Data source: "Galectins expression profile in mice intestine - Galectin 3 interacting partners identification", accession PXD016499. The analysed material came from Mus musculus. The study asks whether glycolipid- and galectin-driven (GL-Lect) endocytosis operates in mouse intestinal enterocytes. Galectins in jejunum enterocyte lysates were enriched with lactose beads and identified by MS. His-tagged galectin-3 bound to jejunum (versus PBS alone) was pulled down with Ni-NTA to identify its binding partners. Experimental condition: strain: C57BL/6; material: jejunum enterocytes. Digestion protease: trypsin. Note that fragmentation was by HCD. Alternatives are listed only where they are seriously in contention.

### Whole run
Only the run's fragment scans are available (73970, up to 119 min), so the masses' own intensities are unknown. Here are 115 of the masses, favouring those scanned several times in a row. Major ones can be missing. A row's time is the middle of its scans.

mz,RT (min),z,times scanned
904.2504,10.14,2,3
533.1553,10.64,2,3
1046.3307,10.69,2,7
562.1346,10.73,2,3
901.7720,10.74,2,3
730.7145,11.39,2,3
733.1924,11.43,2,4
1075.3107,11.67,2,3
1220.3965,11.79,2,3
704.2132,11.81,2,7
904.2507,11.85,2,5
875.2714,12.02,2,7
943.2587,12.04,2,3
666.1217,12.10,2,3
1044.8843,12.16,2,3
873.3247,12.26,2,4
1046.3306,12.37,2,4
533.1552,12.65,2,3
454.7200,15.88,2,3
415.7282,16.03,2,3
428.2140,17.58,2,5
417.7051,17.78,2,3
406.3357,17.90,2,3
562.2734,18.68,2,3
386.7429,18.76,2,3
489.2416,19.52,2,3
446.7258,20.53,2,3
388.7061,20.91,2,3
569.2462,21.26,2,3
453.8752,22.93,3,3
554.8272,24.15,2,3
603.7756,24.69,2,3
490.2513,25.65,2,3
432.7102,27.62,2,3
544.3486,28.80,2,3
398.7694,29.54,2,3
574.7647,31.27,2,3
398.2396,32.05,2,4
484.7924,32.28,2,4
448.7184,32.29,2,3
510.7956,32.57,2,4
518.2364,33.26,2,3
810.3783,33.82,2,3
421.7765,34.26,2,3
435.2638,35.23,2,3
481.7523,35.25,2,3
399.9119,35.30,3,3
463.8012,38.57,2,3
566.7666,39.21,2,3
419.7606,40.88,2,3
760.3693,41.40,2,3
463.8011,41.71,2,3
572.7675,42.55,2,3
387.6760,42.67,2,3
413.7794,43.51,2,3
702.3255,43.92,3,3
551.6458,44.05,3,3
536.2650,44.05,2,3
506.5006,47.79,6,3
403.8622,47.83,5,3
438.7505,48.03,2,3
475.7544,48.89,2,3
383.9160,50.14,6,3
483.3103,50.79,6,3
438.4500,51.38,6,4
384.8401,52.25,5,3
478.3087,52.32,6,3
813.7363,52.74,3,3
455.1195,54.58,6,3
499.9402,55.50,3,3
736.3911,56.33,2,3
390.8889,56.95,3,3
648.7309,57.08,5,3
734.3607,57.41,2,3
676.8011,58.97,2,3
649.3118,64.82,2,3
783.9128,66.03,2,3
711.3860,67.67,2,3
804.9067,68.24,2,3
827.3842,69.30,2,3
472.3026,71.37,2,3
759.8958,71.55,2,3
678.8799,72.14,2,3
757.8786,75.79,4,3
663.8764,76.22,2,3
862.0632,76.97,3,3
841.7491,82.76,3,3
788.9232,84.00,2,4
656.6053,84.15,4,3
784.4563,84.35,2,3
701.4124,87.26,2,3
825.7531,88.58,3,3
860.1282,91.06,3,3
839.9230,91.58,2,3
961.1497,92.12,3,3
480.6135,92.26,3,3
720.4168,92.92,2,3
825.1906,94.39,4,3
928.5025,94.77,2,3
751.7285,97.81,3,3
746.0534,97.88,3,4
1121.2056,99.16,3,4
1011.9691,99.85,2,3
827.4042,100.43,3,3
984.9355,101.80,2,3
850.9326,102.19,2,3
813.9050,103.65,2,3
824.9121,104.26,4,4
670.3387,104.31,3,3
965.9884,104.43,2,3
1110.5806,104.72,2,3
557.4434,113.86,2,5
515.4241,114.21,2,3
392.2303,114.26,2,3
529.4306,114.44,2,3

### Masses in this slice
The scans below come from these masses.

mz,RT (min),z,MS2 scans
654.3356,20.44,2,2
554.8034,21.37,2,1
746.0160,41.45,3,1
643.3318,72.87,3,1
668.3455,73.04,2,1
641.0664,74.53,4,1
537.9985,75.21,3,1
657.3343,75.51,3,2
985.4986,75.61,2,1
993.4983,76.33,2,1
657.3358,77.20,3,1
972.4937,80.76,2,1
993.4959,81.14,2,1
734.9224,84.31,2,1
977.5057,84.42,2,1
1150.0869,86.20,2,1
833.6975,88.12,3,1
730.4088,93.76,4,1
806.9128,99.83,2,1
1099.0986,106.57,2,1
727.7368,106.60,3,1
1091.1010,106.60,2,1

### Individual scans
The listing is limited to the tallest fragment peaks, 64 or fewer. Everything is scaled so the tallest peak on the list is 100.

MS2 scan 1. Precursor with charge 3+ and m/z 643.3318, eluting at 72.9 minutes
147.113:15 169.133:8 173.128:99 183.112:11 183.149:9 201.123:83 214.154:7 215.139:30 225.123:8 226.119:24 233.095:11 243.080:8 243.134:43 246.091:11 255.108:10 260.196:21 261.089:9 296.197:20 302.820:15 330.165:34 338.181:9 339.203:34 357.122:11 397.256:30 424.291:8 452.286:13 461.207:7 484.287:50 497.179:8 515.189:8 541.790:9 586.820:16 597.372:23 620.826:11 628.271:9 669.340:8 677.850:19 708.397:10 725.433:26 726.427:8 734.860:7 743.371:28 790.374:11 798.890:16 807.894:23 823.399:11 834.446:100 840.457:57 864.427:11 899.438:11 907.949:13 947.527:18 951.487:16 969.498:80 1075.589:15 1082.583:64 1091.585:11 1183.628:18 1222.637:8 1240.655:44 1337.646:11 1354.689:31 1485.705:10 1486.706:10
ID: ISIEMNGTLEDQLSHLK
Match probability: 0.99
Other candidates: none
Matched peaks: {"y1": 147.113, "a2": 173.128, "b2-H2O": 183.112, "b2": 201.123, "int TL": 215.139, "int IE-H2O": 225.123, "int EM-CO": 233.095, "int EM-H2O": 243.080, "int IE": 243.134, "int MN": 246.091, "y2": 260.196, "int EM": 261.089, "b3-H2O": 296.197, "int SIE": 330.165, "int LSH": 338.181, "y3": 397.256, "int SIEM": 461.207, "y4": 484.287, "y9++": 541.790, "y5": 597.372, "y11++": 620.826, "y12-NH3++": 669.340, "y12++": 677.850, "y6-NH3": 708.397, "y6": 725.433, "y13-NH3++": 734.860, "y13++": 743.371, "y14-H2O++": 798.890, "y14++": 807.894, "y7": 840.457, "y15++": 864.427, "y16-NH3++": 899.438, "y16++": 907.949, "y8-H2O": 951.487, "y8": 969.498, "y9": 1082.583, "y10": 1183.628, "y11-H2O": 1222.637, "y11": 1240.655, "y12": 1354.689}
Probably mixed in: LPQLPITNFSR, 2+, precursor 643.37. Ions: b3 339.203, b4 452.286, y7 834.446, y8 947.527, y9 1075.589

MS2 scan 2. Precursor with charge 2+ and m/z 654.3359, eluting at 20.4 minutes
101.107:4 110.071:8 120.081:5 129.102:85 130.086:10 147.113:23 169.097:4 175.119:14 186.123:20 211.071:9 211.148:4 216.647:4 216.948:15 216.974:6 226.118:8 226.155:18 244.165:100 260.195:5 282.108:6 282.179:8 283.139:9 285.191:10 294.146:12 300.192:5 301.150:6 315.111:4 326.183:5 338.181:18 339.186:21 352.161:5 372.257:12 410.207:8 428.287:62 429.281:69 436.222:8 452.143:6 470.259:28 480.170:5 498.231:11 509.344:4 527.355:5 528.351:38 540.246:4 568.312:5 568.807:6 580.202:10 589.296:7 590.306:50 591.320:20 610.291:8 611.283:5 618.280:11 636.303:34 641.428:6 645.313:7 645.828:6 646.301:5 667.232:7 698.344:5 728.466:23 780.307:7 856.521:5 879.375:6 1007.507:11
ID: GDKC(triox)QSLVGKPK
Match probability: 0.90
Other candidates: none
Matched peaks: {"immonium K": 101.107, "y1-H2O": 129.102, "y1-NH3": 130.086, "y1": 147.113, "y2-H2O": 226.155, "y2": 244.165, "int SLV-H2O": 282.179, "b3-H2O": 283.139, "int VGK": 285.191, "int SLV": 300.192, "b3": 301.150, "y3": 372.257, "y4": 429.281, "b4": 452.143, "y5": 528.351, "y10++": 568.312, "b5": 580.202, "y6": 641.428, "prec-NH3++": 645.828, "b6": 667.232, "y7": 728.466, "b7": 780.307, "y8": 856.521, "b8": 879.375, "y9": 1007.507}

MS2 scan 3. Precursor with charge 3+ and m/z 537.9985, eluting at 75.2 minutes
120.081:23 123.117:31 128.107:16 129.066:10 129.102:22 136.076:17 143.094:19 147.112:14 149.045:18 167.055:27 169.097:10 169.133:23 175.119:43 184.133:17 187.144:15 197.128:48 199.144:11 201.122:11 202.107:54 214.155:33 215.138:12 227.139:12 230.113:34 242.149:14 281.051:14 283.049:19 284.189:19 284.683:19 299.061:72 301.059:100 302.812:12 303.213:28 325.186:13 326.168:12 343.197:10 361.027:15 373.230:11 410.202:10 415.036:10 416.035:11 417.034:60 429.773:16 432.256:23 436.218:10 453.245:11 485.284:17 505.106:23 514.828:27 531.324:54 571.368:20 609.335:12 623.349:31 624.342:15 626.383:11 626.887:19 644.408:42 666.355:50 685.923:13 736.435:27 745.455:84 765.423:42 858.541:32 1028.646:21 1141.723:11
ID: QLTQLGLLTLVEKR
Match probability: 0.99
Other candidates: none
Matched peaks: {"y1": 175.119, "a2": 214.155, "b2": 242.149, "y2": 303.213, "b3-H2O": 325.186, "b3-NH3": 326.168, "b3": 343.197, "y6++": 373.230, "y7++": 429.773, "y3": 432.256, "b4-H2O": 453.245, "y9++": 514.828, "y4": 531.324, "y10++": 571.368, "b6-H2O": 623.349, "y11-NH3++": 626.887, "y5": 644.408, "y12++": 685.923, "b7-H2O": 736.435, "y6": 745.455, "y7": 858.541, "y9": 1028.646, "y10": 1141.723}

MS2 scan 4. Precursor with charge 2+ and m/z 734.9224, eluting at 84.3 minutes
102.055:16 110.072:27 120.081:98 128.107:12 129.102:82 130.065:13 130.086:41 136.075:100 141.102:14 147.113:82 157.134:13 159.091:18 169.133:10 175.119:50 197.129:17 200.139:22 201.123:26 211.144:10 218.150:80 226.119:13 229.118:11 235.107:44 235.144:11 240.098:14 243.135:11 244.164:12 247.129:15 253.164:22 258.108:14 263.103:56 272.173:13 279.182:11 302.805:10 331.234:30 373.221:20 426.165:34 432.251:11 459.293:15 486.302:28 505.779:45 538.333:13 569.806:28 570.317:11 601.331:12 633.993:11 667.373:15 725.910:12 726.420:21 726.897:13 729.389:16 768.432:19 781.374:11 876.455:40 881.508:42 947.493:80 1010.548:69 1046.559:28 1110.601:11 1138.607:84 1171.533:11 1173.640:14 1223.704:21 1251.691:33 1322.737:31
ID: (+26)-IRLEETLEQLAK
Match probability: 0.75
Other candidates: none
Matched peaks: {"immonium E": 102.055, "y1-H2O": 129.102, "y1-NH3": 130.086, "y1": 147.113, "y2-H2O": 200.139, "y2-NH3": 201.123, "y2": 218.150, "int EQ-H2O": 240.098, "int LE": 243.135, "int EQ": 258.108, "b2-NH3": 279.182, "y3": 331.234, "b7-H2O++": 432.251, "y4": 459.293, "b8++": 505.779, "b4": 538.333, "b9++": 569.806, "y5-H2O": 570.317, "b5": 667.373, "prec-H2O++": 725.910, "b6": 768.432, "b7": 881.508, "b8": 1010.548, "b9": 1138.607, "y10": 1173.640, "a10": 1223.704, "b10": 1251.691, "b11": 1322.737}

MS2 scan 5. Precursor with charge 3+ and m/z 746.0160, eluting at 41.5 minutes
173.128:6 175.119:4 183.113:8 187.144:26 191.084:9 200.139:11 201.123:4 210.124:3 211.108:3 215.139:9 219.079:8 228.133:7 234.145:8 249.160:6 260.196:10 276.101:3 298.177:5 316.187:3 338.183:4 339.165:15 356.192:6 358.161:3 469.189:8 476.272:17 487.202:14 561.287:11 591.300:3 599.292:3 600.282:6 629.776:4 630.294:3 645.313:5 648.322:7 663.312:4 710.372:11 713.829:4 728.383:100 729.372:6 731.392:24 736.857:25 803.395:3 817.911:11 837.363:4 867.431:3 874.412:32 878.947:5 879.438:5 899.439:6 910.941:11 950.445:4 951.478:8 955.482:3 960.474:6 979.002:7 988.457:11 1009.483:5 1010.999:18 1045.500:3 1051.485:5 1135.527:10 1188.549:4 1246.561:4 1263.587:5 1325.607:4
ID: M(ox)AGYYPLVHHTLGSQDTDSK
Match probability: 0.90
Other candidates: none
Matched peaks: {"a2": 191.084, "b2": 219.079, "y2": 234.145, "b3": 276.101, "y12++": 663.312, "y15++": 817.911, "y8": 837.363, "y16++": 899.439, "y9": 950.445, "y18++": 1009.483, "y10": 1051.485, "y11": 1188.549, "y12": 1325.607}

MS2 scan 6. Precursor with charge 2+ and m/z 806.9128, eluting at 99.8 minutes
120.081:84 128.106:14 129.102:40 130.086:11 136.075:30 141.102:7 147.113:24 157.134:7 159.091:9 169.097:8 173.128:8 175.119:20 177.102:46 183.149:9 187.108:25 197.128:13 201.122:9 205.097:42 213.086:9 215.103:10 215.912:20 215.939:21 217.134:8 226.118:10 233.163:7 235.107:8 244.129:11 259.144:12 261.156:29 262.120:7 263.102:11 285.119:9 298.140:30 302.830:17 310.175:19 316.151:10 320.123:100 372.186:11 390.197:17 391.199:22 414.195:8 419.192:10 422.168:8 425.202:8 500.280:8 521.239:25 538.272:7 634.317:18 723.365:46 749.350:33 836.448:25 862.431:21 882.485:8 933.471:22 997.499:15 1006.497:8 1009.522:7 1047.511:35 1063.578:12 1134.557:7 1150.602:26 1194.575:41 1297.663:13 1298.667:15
ID: DSIFSNLIGQLDYK
Match probability: 0.99
Other candidates: none
Matched peaks: {"immonium F": 120.081, "y1-H2O": 129.102, "y1-NH3": 130.086, "immonium Y": 136.075, "y1": 147.113, "b3-H2O": 298.140, "y2": 310.175, "b3": 316.151, "int GQLD": 414.195, "y3": 425.202, "y6": 723.365, "y7": 836.448, "y9": 1063.578, "y10": 1150.602, "y11": 1297.663, "y11 iso1": 1298.667}

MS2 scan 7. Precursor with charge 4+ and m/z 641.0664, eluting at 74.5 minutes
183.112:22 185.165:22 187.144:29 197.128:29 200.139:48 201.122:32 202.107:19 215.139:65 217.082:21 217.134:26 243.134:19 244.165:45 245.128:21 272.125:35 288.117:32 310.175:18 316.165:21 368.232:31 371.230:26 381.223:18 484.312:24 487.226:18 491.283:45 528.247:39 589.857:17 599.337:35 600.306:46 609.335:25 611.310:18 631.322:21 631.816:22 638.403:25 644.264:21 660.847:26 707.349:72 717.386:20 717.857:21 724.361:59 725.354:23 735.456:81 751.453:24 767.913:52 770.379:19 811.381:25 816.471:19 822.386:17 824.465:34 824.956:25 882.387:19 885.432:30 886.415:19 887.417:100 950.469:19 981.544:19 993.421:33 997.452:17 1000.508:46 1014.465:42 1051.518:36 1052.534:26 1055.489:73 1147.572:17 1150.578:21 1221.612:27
ID: KIEIDNGDELTADFLYDEVHPK
Match probability: 0.99
Other candidates: none
Matched peaks: {"y2": 244.165, "int TAD": 288.117, "b3": 371.230, "y3": 381.223, "b4": 484.312, "b5": 599.337, "y5": 609.335, "y12++": 717.857, "y6": 724.361, "b8": 885.432, "y7": 887.417, "b9-NH3": 997.452, "y8": 1000.508, "b9": 1014.465, "y9": 1147.572}

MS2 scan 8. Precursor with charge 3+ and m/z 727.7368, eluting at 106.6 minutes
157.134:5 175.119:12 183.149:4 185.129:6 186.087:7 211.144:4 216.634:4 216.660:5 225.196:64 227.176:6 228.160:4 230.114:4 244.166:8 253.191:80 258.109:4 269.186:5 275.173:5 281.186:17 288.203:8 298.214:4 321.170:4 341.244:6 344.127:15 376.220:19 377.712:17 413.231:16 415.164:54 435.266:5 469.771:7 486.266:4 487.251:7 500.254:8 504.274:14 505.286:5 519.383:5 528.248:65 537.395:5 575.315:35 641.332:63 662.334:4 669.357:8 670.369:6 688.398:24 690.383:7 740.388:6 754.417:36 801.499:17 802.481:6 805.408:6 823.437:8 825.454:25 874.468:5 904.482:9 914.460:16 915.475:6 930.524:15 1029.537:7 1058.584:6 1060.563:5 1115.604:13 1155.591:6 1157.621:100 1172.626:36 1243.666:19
ID: (+26)-MADAIILAIAGGQELLAQTQK
Match probability: 0.80
Other candidates: none
Matched peaks: {"int AI-CO": 157.134, "int AI": 185.129, "int GQ": 186.087, "int II": 227.176, "int QT": 230.114, "int QE": 258.109, "y2": 275.173, "int AII": 298.214, "b3": 344.127, "y3": 376.220, "b4": 415.164, "y4-H2O": 486.266, "y4-NH3": 487.251, "a5": 500.254, "y4": 504.274, "b5": 528.248, "y5": 575.315, "b6": 641.332, "y13-NH3++": 670.369, "y6": 688.398, "b7": 754.417, "b8": 825.454, "y8": 930.524, "y9": 1058.584, "y10": 1115.604, "y11-NH3": 1155.591, "y11": 1172.626, "y12": 1243.666}

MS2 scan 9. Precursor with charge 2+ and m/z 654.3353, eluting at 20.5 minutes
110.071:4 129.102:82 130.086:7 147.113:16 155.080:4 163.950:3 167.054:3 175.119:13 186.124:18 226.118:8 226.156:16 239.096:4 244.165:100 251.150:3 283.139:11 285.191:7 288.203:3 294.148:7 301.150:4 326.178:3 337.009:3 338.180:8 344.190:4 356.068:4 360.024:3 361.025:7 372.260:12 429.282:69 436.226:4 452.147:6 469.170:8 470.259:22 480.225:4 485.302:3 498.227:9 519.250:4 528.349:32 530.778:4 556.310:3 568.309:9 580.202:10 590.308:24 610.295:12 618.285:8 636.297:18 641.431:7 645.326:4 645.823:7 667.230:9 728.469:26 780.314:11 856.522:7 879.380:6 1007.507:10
The same precursor as scan 2 and at about the same time. Recurring here: scan 2's y3, y4, y5, y6, y7, y8, y9 and y10++.
ID: GDKC(triox)QSLVGKPK
Match probability: 0.90
Other candidates: none
Matched peaks: {"y1-H2O": 129.102, "y1-NH3": 130.086, "y1": 147.113, "int GK": 186.124, "y2-H2O": 226.156, "y2": 244.165, "b3-H2O": 283.139, "int VGK": 285.191, "b3": 301.150, "y3": 372.260, "y4": 429.282, "b4": 452.147, "y5": 528.349, "y10++": 568.309, "b5": 580.202, "y6": 641.431, "prec-H2O++": 645.326, "prec-NH3++": 645.823, "b6": 667.230, "y7": 728.469, "b7": 780.314, "y8": 856.522, "b8": 879.380, "y9": 1007.507}

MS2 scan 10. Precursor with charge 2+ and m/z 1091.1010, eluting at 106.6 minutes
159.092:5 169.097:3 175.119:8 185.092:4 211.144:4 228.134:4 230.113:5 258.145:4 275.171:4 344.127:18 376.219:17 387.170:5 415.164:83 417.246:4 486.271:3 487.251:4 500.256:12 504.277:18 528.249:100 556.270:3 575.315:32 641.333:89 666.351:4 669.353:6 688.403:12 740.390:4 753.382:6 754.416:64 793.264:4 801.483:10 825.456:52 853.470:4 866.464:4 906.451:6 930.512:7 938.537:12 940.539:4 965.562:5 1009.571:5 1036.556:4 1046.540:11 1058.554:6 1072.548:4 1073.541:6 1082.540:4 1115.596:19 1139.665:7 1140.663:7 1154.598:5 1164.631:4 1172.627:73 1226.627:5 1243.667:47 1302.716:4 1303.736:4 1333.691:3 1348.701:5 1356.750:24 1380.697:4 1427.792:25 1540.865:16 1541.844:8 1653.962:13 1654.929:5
ID: (+26)-MADAIILAIAGGQELLAQTQK
Match probability: 0.90
Other candidates: none
Matched peaks: {"int QT": 230.113, "y2-NH3": 258.145, "y2": 275.171, "b3": 344.127, "y3": 376.219, "a4": 387.170, "b4": 415.164, "y4-H2O": 486.271, "y4-NH3": 487.251, "a5": 500.256, "y4": 504.277, "b5": 528.249, "y5": 575.315, "b6": 641.333, "y6": 688.403, "b7": 754.416, "y7": 801.483, "b8": 825.456, "b9": 938.537, "b10": 1009.571, "y10": 1115.596, "y11": 1172.627, "y12-NH3": 1226.627, "y12": 1243.667, "y13": 1356.750, "y14": 1427.792, "y15": 1540.865, "y16": 1653.962}

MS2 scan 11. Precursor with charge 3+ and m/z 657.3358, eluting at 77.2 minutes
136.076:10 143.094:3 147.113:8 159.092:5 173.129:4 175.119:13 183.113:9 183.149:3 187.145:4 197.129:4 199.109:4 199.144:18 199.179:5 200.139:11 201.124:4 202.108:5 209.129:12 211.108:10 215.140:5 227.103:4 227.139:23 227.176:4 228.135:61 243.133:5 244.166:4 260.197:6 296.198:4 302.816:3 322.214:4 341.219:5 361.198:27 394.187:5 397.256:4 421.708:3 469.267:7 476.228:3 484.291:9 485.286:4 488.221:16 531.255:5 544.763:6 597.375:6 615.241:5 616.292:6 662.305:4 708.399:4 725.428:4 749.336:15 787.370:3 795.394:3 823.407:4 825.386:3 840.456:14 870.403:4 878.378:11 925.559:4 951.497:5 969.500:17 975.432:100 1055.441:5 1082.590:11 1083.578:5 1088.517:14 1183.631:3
Against scan 1, this peptide measures about 42.01 Da heavier. The peaks in common include scan 1's y3, y4, y5, y6, y7, y8, y9 and y10.
ID: (+26)-ISIEM(ox)NGTLEDQLSHLK
Match probability: 0.85
Other candidates: none
Matched peaks: {"y1": 147.113, "a2": 199.144, "b2-H2O": 209.129, "b2": 227.139, "y2": 260.197, "b3-H2O": 322.214, "y3": 397.256, "b4": 469.267, "y4": 484.291, "y5": 597.375, "y6-NH3": 708.399, "y6": 725.428, "b7": 787.370, "y7": 840.456, "b8-H2O": 870.403, "y8-H2O": 951.497, "y8": 969.500, "y9": 1082.590, "y10": 1183.631}

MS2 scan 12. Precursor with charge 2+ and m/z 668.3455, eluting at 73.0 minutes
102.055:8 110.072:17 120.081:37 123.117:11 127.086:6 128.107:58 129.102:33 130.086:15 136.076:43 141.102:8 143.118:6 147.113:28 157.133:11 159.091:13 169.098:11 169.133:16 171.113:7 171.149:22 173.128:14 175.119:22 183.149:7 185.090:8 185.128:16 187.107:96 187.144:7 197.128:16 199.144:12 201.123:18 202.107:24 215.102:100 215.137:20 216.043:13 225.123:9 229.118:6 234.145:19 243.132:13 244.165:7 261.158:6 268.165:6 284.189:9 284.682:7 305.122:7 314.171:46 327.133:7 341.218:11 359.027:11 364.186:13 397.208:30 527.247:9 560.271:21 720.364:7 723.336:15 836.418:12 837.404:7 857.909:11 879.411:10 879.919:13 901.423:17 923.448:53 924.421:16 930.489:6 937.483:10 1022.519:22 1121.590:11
ID: DVVVSLYYYSK
Match probability: 0.99
Other candidates: none
Matched peaks: {"y1-H2O": 129.102, "y1-NH3": 130.086, "immonium Y": 136.076, "y1": 147.113, "int VV-CO": 171.149, "int SL-CO": 173.128, "a2": 187.107, "int VV": 199.144, "int SL": 201.123, "b2": 215.102, "y2": 234.145, "b3": 314.171, "int YY": 327.133, "int SLY": 364.186, "y3": 397.208, "int SLYY": 527.247, "y4": 560.271, "y5": 723.336, "y6": 836.418, "y7": 923.448, "y8": 1022.519, "y9": 1121.590}

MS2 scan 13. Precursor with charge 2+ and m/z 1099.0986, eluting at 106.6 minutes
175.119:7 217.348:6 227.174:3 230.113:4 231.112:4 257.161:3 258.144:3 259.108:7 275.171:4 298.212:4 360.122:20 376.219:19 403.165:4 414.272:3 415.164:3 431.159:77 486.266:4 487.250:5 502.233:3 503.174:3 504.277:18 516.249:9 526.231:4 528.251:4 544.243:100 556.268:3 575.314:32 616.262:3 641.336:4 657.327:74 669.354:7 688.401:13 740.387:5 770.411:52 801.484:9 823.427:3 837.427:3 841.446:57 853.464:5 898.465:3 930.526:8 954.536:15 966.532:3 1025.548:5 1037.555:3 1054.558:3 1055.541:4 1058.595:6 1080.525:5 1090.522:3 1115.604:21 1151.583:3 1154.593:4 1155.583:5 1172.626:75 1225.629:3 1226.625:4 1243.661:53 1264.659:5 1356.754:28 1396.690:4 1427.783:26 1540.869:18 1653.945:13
Compared with scan 10, this peptide measures about 16.00 Da heavier. Recurring here: scan 10's y7, y10, y11, y12, y13, y14, y15 and y16. Moved by the same mass: scan 10's b3 to 360.122, b4 to 431.159, b5 to 544.243, b6 to 657.327, b7 to 770.411.
ID: (ac)-MADAIILAIAGGQELLAQTQK
Match probability: 0.90
Other candidates: none
Matched peaks: {"int II": 227.174, "int QT": 230.113, "y2-H2O": 257.161, "y2-NH3": 258.144, "y2": 275.171, "int AII": 298.212, "b3": 360.122, "y3": 376.219, "a4": 403.165, "b4": 431.159, "y4-H2O": 486.266, "y4-NH3": 487.250, "y4": 504.277, "a5": 516.249, "b5-H2O": 526.231, "b5": 544.243, "y5": 575.314, "b6": 657.327, "y6": 688.401, "b7": 770.411, "y7": 801.484, "b8": 841.446, "y8": 930.526, "b9": 954.536, "y10": 1115.604, "y11": 1172.626, "y12-NH3": 1226.625, "y12": 1243.661, "y13": 1356.754, "y14": 1427.783, "y15": 1540.869, "y16": 1653.945}

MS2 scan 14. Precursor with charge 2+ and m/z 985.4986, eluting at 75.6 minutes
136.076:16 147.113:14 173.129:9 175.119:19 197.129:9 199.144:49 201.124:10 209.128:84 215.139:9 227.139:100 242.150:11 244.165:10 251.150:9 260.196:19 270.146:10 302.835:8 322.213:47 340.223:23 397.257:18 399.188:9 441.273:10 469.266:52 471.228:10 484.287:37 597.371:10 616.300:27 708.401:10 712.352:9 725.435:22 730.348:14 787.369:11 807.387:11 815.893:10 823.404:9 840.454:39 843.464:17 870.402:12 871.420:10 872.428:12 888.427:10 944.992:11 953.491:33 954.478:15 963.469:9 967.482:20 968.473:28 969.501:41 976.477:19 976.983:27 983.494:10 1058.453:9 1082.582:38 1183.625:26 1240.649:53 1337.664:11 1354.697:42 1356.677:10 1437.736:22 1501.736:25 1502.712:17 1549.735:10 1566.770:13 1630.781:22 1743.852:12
The same neutral mass as scan 11, at another charge, but 2 min earlier. Shared peaks include that scan's y3, y4, y5, y6, y7, y8, y9 and y10.
ID: (+26)-ISIEM(ox)NGTLEDQLSHLK
Match probability: 0.90
Other candidates: none
Matched peaks: {"y1": 147.113, "int SI-CO": 173.129, "int TL-H2O": 197.129, "a2": 199.144, "int SI": 201.124, "b2-H2O": 209.128, "int TL": 215.139, "b2": 227.139, "int QL": 242.150, "int HL": 251.150, "y2": 260.196, "b3-H2O": 322.213, "b3": 340.223, "y3": 397.257, "a4": 441.273, "b4": 469.266, "y4": 484.287, "y5": 597.371, "b5": 616.300, "y6-NH3": 708.401, "y6": 725.435, "b6": 730.348, "b7": 787.369, "y14-NH3++": 807.387, "y14++": 815.893, "y7": 840.454, "b8-H2O": 870.402, "y15++": 872.428, "b8": 888.427, "y8": 969.501, "prec-H2O++": 976.477, "prec-NH3++": 976.983, "b9-H2O": 983.494, "y9": 1082.582, "y10": 1183.625, "y11": 1240.649, "y12-NH3": 1337.664, "y12": 1354.697, "y13-CH4SO": 1437.736, "y13": 1501.736, "y14-CH4SO": 1566.770, "y14": 1630.781, "y15": 1743.852}

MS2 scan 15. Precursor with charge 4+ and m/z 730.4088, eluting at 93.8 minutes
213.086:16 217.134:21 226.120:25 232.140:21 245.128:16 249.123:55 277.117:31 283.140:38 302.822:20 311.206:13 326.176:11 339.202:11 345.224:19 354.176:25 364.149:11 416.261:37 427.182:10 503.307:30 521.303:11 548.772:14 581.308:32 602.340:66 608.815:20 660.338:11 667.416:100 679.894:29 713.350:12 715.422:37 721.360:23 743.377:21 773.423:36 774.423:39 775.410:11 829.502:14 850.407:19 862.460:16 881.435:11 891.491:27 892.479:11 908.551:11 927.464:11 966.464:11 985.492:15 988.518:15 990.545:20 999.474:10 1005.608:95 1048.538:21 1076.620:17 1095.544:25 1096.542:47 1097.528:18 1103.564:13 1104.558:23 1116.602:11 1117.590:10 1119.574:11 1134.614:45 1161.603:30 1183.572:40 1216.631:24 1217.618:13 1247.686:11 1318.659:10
ID: GPPPSGIATLVSGIAGGGAPGQAPGALPGPGLVK
Match probability: 0.90
Other candidates: none
Matched peaks: {"int GAP": 226.120, "int PGQ": 283.140, "int PGAL": 339.202, "int APGQ": 354.176, "y11++": 503.307, "y7": 667.416, "y15++": 679.894, "y16++": 715.422, "b10": 891.491, "y10": 908.551, "b11": 990.545, "y11": 1005.608, "b13-H2O": 1116.602, "b13": 1134.614, "b14": 1247.686}

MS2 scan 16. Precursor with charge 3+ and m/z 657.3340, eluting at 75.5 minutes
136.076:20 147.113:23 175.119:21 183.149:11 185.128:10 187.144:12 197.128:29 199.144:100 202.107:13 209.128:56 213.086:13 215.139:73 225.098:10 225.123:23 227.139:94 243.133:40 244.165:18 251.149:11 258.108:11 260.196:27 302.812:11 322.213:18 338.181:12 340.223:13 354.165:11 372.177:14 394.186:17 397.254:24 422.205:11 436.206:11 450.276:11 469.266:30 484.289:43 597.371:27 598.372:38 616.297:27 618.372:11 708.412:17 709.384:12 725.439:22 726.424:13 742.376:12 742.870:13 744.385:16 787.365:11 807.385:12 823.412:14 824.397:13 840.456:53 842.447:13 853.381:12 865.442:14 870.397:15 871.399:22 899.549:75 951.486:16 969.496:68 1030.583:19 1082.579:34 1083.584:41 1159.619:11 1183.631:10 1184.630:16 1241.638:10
Same neutral mass as scan 14, at another charge and at about the same time. Shared peaks include scan 14's y2, y3, y4, y5, y7, y8, y9 and y10.
ID: (+26)-ISIEM(ox)NGTLEDQLSHLK
Match probability: 0.90
Other candidates: none
Matched peaks: {"y1": 147.113, "int TL-CO": 187.144, "int TL-H2O": 197.128, "a2": 199.144, "b2-H2O": 209.128, "int TL": 215.139, "int SH": 225.098, "int IE-H2O": 225.123, "b2": 227.139, "int IE": 243.133, "int HL": 251.149, "y2": 260.196, "b3-H2O": 322.213, "int LSH": 338.181, "b3": 340.223, "y3": 397.254, "b4": 469.266, "y4": 484.289, "y5": 597.371, "b5": 616.297, "b7": 787.365, "y7": 840.456, "b8-H2O": 870.397, "y8-H2O": 951.486, "y8": 969.496, "y9": 1082.579, "y9 iso1": 1083.584, "y10": 1183.631}

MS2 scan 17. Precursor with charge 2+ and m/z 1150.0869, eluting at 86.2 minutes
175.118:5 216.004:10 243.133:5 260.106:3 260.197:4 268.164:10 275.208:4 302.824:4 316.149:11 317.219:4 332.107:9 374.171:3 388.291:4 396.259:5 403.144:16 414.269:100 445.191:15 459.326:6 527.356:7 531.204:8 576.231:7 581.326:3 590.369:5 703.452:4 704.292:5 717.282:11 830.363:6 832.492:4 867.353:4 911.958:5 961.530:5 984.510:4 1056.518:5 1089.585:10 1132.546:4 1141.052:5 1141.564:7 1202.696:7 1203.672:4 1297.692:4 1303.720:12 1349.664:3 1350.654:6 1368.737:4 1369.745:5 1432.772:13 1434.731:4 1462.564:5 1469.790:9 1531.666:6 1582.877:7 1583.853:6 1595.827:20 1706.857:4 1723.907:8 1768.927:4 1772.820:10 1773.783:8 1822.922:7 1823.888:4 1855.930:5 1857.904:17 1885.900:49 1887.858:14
ID: (ac)-SSDAQWLTAEERDQLIPGLK
Match probability: 0.99
Other candidates: none
Matched peaks: {"y2": 260.197, "int IPG": 268.164, "y3": 317.219, "b3": 332.107, "y4-H2O": 396.259, "b4": 403.144, "y4": 414.269, "y5": 527.356, "b5": 531.204, "b6": 717.282, "b7": 830.363, "prec-NH3++": 1141.564, "y11": 1297.692, "y12": 1368.737, "y12 iso1": 1369.745, "y13": 1469.790, "b13": 1531.666, "y14": 1582.877, "y15": 1768.927, "b15": 1772.820, "a16": 1857.904, "b16": 1885.900}

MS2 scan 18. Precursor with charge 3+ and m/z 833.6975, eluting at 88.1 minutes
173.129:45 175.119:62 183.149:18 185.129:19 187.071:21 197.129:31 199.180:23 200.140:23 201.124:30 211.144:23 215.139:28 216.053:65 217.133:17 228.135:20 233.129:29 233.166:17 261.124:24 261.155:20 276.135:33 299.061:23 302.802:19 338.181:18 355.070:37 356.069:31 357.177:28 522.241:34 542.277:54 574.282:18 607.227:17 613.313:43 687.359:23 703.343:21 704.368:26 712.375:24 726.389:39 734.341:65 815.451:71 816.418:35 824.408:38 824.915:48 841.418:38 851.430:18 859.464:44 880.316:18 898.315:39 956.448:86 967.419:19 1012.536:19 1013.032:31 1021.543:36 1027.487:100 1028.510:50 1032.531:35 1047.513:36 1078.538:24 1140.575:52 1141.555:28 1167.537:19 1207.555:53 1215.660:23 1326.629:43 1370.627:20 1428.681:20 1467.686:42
ID: QYEM(ox)DSQFQGELADDLAGFYR
Match probability: 0.99
Other candidates: none
Matched peaks: {"y1": 175.119, "int AGF": 276.135, "y2": 338.181, "int DLAG": 357.177, "y4": 542.277, "y5": 613.313, "y6": 726.389, "y7-NH3": 824.408, "y7": 841.418, "b7-H2O": 880.316, "b7": 898.315, "y8": 956.448, "y9": 1027.487, "y10": 1140.575, "y12": 1326.629}

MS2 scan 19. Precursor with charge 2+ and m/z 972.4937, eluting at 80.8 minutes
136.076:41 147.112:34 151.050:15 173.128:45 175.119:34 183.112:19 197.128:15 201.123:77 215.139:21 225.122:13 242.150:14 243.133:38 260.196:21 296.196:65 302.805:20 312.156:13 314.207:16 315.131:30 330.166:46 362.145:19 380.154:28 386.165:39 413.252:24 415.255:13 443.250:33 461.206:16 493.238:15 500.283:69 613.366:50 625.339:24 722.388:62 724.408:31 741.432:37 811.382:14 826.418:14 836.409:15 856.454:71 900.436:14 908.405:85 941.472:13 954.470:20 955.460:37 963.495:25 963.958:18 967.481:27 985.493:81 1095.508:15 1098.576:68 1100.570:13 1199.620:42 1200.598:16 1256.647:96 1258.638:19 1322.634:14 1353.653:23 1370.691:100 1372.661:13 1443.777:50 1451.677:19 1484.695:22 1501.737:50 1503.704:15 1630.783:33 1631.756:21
Against scan 1, the neutral mass is about 16.00 Da heavier. Shared peaks include that scan's b2, y1 and y2. Shifted by that mass: scan 1's y3 to 413.252, y4 to 500.283, y5 to 613.366, y6 to 741.432, y7 to 856.454.
ID: ISIEMNGTLEDQLSH(ox)LK
Match probability: 0.90
Other candidates: none
Matched peaks: {"y1": 147.112, "a2": 173.128, "b2-H2O": 183.112, "int TL-H2O": 197.128, "b2": 201.123, "int TL": 215.139, "int IE-H2O": 225.122, "int QL": 242.150, "int IE": 243.133, "y2": 260.196, "b3-H2O": 296.196, "int SIE-H2O": 312.156, "b3": 314.207, "int SIE": 330.166, "y3": 413.252, "a4": 415.255, "b4": 443.250, "int SIEM": 461.206, "y4": 500.283, "y5": 613.366, "y6": 741.432, "y7": 856.454, "b9-H2O": 941.472, "prec-H2O++": 963.495, "y8-H2O": 967.481, "y8": 985.493, "y9": 1098.576, "y10": 1199.620, "y11": 1256.647, "y12-NH3": 1353.653, "y12": 1370.691, "y13-NH3": 1484.695, "y13": 1501.737, "y14": 1630.783}

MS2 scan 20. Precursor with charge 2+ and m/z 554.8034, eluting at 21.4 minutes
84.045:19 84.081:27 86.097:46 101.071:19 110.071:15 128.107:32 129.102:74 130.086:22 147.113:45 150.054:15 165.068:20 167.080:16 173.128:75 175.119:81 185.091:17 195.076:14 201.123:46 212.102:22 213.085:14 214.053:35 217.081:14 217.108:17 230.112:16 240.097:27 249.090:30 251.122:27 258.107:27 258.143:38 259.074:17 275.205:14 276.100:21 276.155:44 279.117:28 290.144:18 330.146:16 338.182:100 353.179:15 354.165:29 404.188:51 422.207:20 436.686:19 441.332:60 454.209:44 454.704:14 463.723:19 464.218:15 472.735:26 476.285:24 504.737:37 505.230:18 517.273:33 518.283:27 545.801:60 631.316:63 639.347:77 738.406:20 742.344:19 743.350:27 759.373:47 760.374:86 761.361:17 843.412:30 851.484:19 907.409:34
ID: QELVYSNKK
Match probability: 0.99
Other candidates: none
Matched peaks: {"immonium E-H2O": 84.045, "immonium K-NH3": 84.081, "immonium L/I": 86.097, "a1": 101.071, "y1-H2O": 129.102, "y1-NH3": 130.086, "y1": 147.113, "a2": 230.112, "b2-H2O": 240.097, "b2": 258.107, "y2": 275.205, "b3-H2O": 353.179, "b3-NH3": 354.165, "b8-H2O++": 472.735, "y4": 476.285, "prec-H2O++": 545.801, "y5": 639.347, "y6": 738.406, "y7": 851.484}

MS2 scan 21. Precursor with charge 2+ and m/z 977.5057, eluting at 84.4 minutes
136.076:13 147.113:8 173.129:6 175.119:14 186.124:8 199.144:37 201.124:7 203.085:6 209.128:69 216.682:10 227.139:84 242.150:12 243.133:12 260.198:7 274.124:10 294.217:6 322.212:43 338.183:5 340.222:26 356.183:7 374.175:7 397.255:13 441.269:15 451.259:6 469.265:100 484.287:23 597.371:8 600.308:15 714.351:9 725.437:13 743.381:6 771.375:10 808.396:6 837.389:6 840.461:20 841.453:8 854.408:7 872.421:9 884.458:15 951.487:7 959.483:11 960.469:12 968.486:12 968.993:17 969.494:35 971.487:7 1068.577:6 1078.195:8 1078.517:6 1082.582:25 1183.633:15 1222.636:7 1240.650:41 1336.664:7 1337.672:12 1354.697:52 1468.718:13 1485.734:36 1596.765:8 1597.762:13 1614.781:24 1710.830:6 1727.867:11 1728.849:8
Against scan 16, this peptide measures about 15.98 Da lighter. Shared peaks include that scan's y2, y3, y4, y5, y7, y8, y9 and y10. Shifted by that mass: that scan's b5 to 600.308, b7 to 771.375.
ID: (+26)-ISIEMNGTLEDQLSHLK
Match probability: 0.90
Other candidates: none
Matched peaks: {"y1": 147.113, "int SI-CO": 173.129, "a2": 199.144, "int SI": 201.124, "b2-H2O": 209.128, "b2": 227.139, "int QL": 242.150, "int IE": 243.133, "y2": 260.198, "b3-H2O": 322.212, "int LSH": 338.183, "b3": 340.222, "int IEM": 374.175, "y3": 397.255, "a4": 441.269, "b4-H2O": 451.259, "b4": 469.265, "y4": 484.287, "y5": 597.371, "b5": 600.308, "b6": 714.351, "y6": 725.437, "y13++": 743.381, "b7": 771.375, "y7": 840.461, "b8-H2O": 854.408, "b8": 872.421, "y8-H2O": 951.487, "prec-H2O++": 968.486, "prec-NH3++": 968.993, "y8": 969.494, "y9": 1082.582, "y10": 1183.633, "y11-H2O": 1222.636, "y11": 1240.650, "y12-H2O": 1336.664, "y12-NH3": 1337.672, "y12": 1354.697, "y13-NH3": 1468.718, "y13": 1485.734, "y14-H2O": 1596.765, "y14-NH3": 1597.762, "y14": 1614.781, "y15-NH3": 1710.830, "y15": 1727.867}

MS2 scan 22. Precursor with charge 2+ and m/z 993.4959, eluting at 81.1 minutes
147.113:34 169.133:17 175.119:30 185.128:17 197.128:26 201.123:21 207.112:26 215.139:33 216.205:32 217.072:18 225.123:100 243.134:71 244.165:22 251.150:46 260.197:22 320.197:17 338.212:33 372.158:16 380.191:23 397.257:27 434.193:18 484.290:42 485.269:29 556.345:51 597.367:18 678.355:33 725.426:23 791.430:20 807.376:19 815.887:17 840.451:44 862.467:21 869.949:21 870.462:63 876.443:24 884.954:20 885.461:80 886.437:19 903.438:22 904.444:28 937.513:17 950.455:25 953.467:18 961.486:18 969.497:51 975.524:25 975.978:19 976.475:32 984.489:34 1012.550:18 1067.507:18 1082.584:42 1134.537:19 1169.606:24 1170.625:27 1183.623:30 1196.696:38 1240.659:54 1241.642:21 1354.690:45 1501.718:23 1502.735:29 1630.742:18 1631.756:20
Compared with scan 19, this peptide measures about 42.00 Da heavier. Recurring here: scan 19's y1, y2 and y13. Moved by the same mass: scan 19's b2 to 243.134.
ID: (ac)-ISIEM(ox)NGTLEDQLSHLK
Match probability: 0.75
Other candidates: none
Matched peaks: {"y1": 147.113, "int SI": 201.123, "a2": 215.139, "b2-H2O": 225.123, "b2": 243.134, "int HL": 251.150, "y2": 260.197, "b3-H2O": 338.212, "y3": 397.257, "y4": 484.290, "b4": 485.269, "y5": 597.367, "y6": 725.426, "y14-NH3++": 807.376, "y14++": 815.887, "y7": 840.451, "y8": 969.497, "prec-H2O++": 984.489, "y9": 1082.584, "y10": 1183.623, "y11": 1240.659, "y12": 1354.690, "y13": 1501.718, "y14": 1630.742, "y14 iso1": 1631.756}

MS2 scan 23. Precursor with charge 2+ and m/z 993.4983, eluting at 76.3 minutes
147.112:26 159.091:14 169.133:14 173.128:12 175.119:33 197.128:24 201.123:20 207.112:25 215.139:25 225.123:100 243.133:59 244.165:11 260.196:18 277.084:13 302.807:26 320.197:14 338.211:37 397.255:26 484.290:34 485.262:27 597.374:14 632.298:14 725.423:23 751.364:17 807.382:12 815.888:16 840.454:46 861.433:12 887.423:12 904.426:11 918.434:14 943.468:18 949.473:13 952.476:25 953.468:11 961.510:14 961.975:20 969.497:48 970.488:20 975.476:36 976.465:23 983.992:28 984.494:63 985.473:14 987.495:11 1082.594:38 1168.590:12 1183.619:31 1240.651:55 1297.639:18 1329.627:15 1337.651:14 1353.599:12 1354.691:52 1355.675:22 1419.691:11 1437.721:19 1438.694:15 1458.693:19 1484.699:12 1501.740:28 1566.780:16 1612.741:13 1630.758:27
Against scan 19, the neutral mass is about 42.01 Da heavier. The peaks in common include scan 19's y1, y2, y13 and y14. Shifted by that mass: scan 19's b2 to 243.133, b4 to 485.262.
ID: (ac)-ISIEM(ox)NGTLEDQLSHLK
Match probability: 0.85
Other candidates: none
Matched peaks: {"y1": 147.112, "int SI-CO": 173.128, "int SI": 201.123, "a2": 215.139, "b2-H2O": 225.123, "b2": 243.133, "y2": 260.196, "int EM(ox)": 277.084, "b3-H2O": 338.211, "y3": 397.255, "y4": 484.290, "b4": 485.262, "y5": 597.374, "b5": 632.298, "y6": 725.423, "y13++": 751.364, "y14-NH3++": 807.382, "y14++": 815.888, "y7": 840.454, "b8": 904.426, "y8-NH3": 952.476, "y8": 969.497, "prec-H2O++": 984.494, "y9": 1082.594, "y10": 1183.619, "y11": 1240.651, "y12-NH3": 1337.651, "y12": 1354.691, "b13-CH4SO": 1438.694, "b13-H2O": 1484.699, "y13": 1501.740, "y14-CH4SO": 1566.780, "y14-H2O": 1612.741, "y14": 1630.758}

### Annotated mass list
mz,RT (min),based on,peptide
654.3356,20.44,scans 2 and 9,GDKC(triox)QSLVGKPK
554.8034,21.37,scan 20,QELVYSNKK
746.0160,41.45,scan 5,M(ox)AGYYPLVHHTLGSQDTDSK
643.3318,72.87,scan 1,ISIEMNGTLEDQLSHLK
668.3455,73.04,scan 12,DVVVSLYYYSK
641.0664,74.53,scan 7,KIEIDNGDELTADFLYDEVHPK
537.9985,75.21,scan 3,QLTQLGLLTLVEKR
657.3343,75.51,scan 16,(+26)-ISIEM(ox)NGTLEDQLSHLK
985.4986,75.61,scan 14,(+26)-ISIEM(ox)NGTLEDQLSHLK
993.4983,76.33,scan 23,(ac)-ISIEM(ox)NGTLEDQLSHLK
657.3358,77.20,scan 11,(+26)-ISIEM(ox)NGTLEDQLSHLK
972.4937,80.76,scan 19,ISIEMNGTLEDQLSH(ox)LK
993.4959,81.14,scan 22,(ac)-ISIEM(ox)NGTLEDQLSHLK (uncertain)
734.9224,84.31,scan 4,(+26)-IRLEETLEQLAK (uncertain)
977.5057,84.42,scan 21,(+26)-ISIEMNGTLEDQLSHLK
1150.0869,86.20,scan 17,(ac)-SSDAQWLTAEERDQLIPGLK
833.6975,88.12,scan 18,QYEM(ox)DSQFQGELADDLAGFYR
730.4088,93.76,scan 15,GPPPSGIATLVSGIAGGGAPGQAPGALPGPGLVK
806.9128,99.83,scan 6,DSIFSNLIGQLDYK
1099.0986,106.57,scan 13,(ac)-MADAIILAIAGGQELLAQTQK
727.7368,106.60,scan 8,(+26)-MADAIILAIAGGQELLAQTQK (uncertain)
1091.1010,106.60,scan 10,(+26)-MADAIILAIAGGQELLAQTQK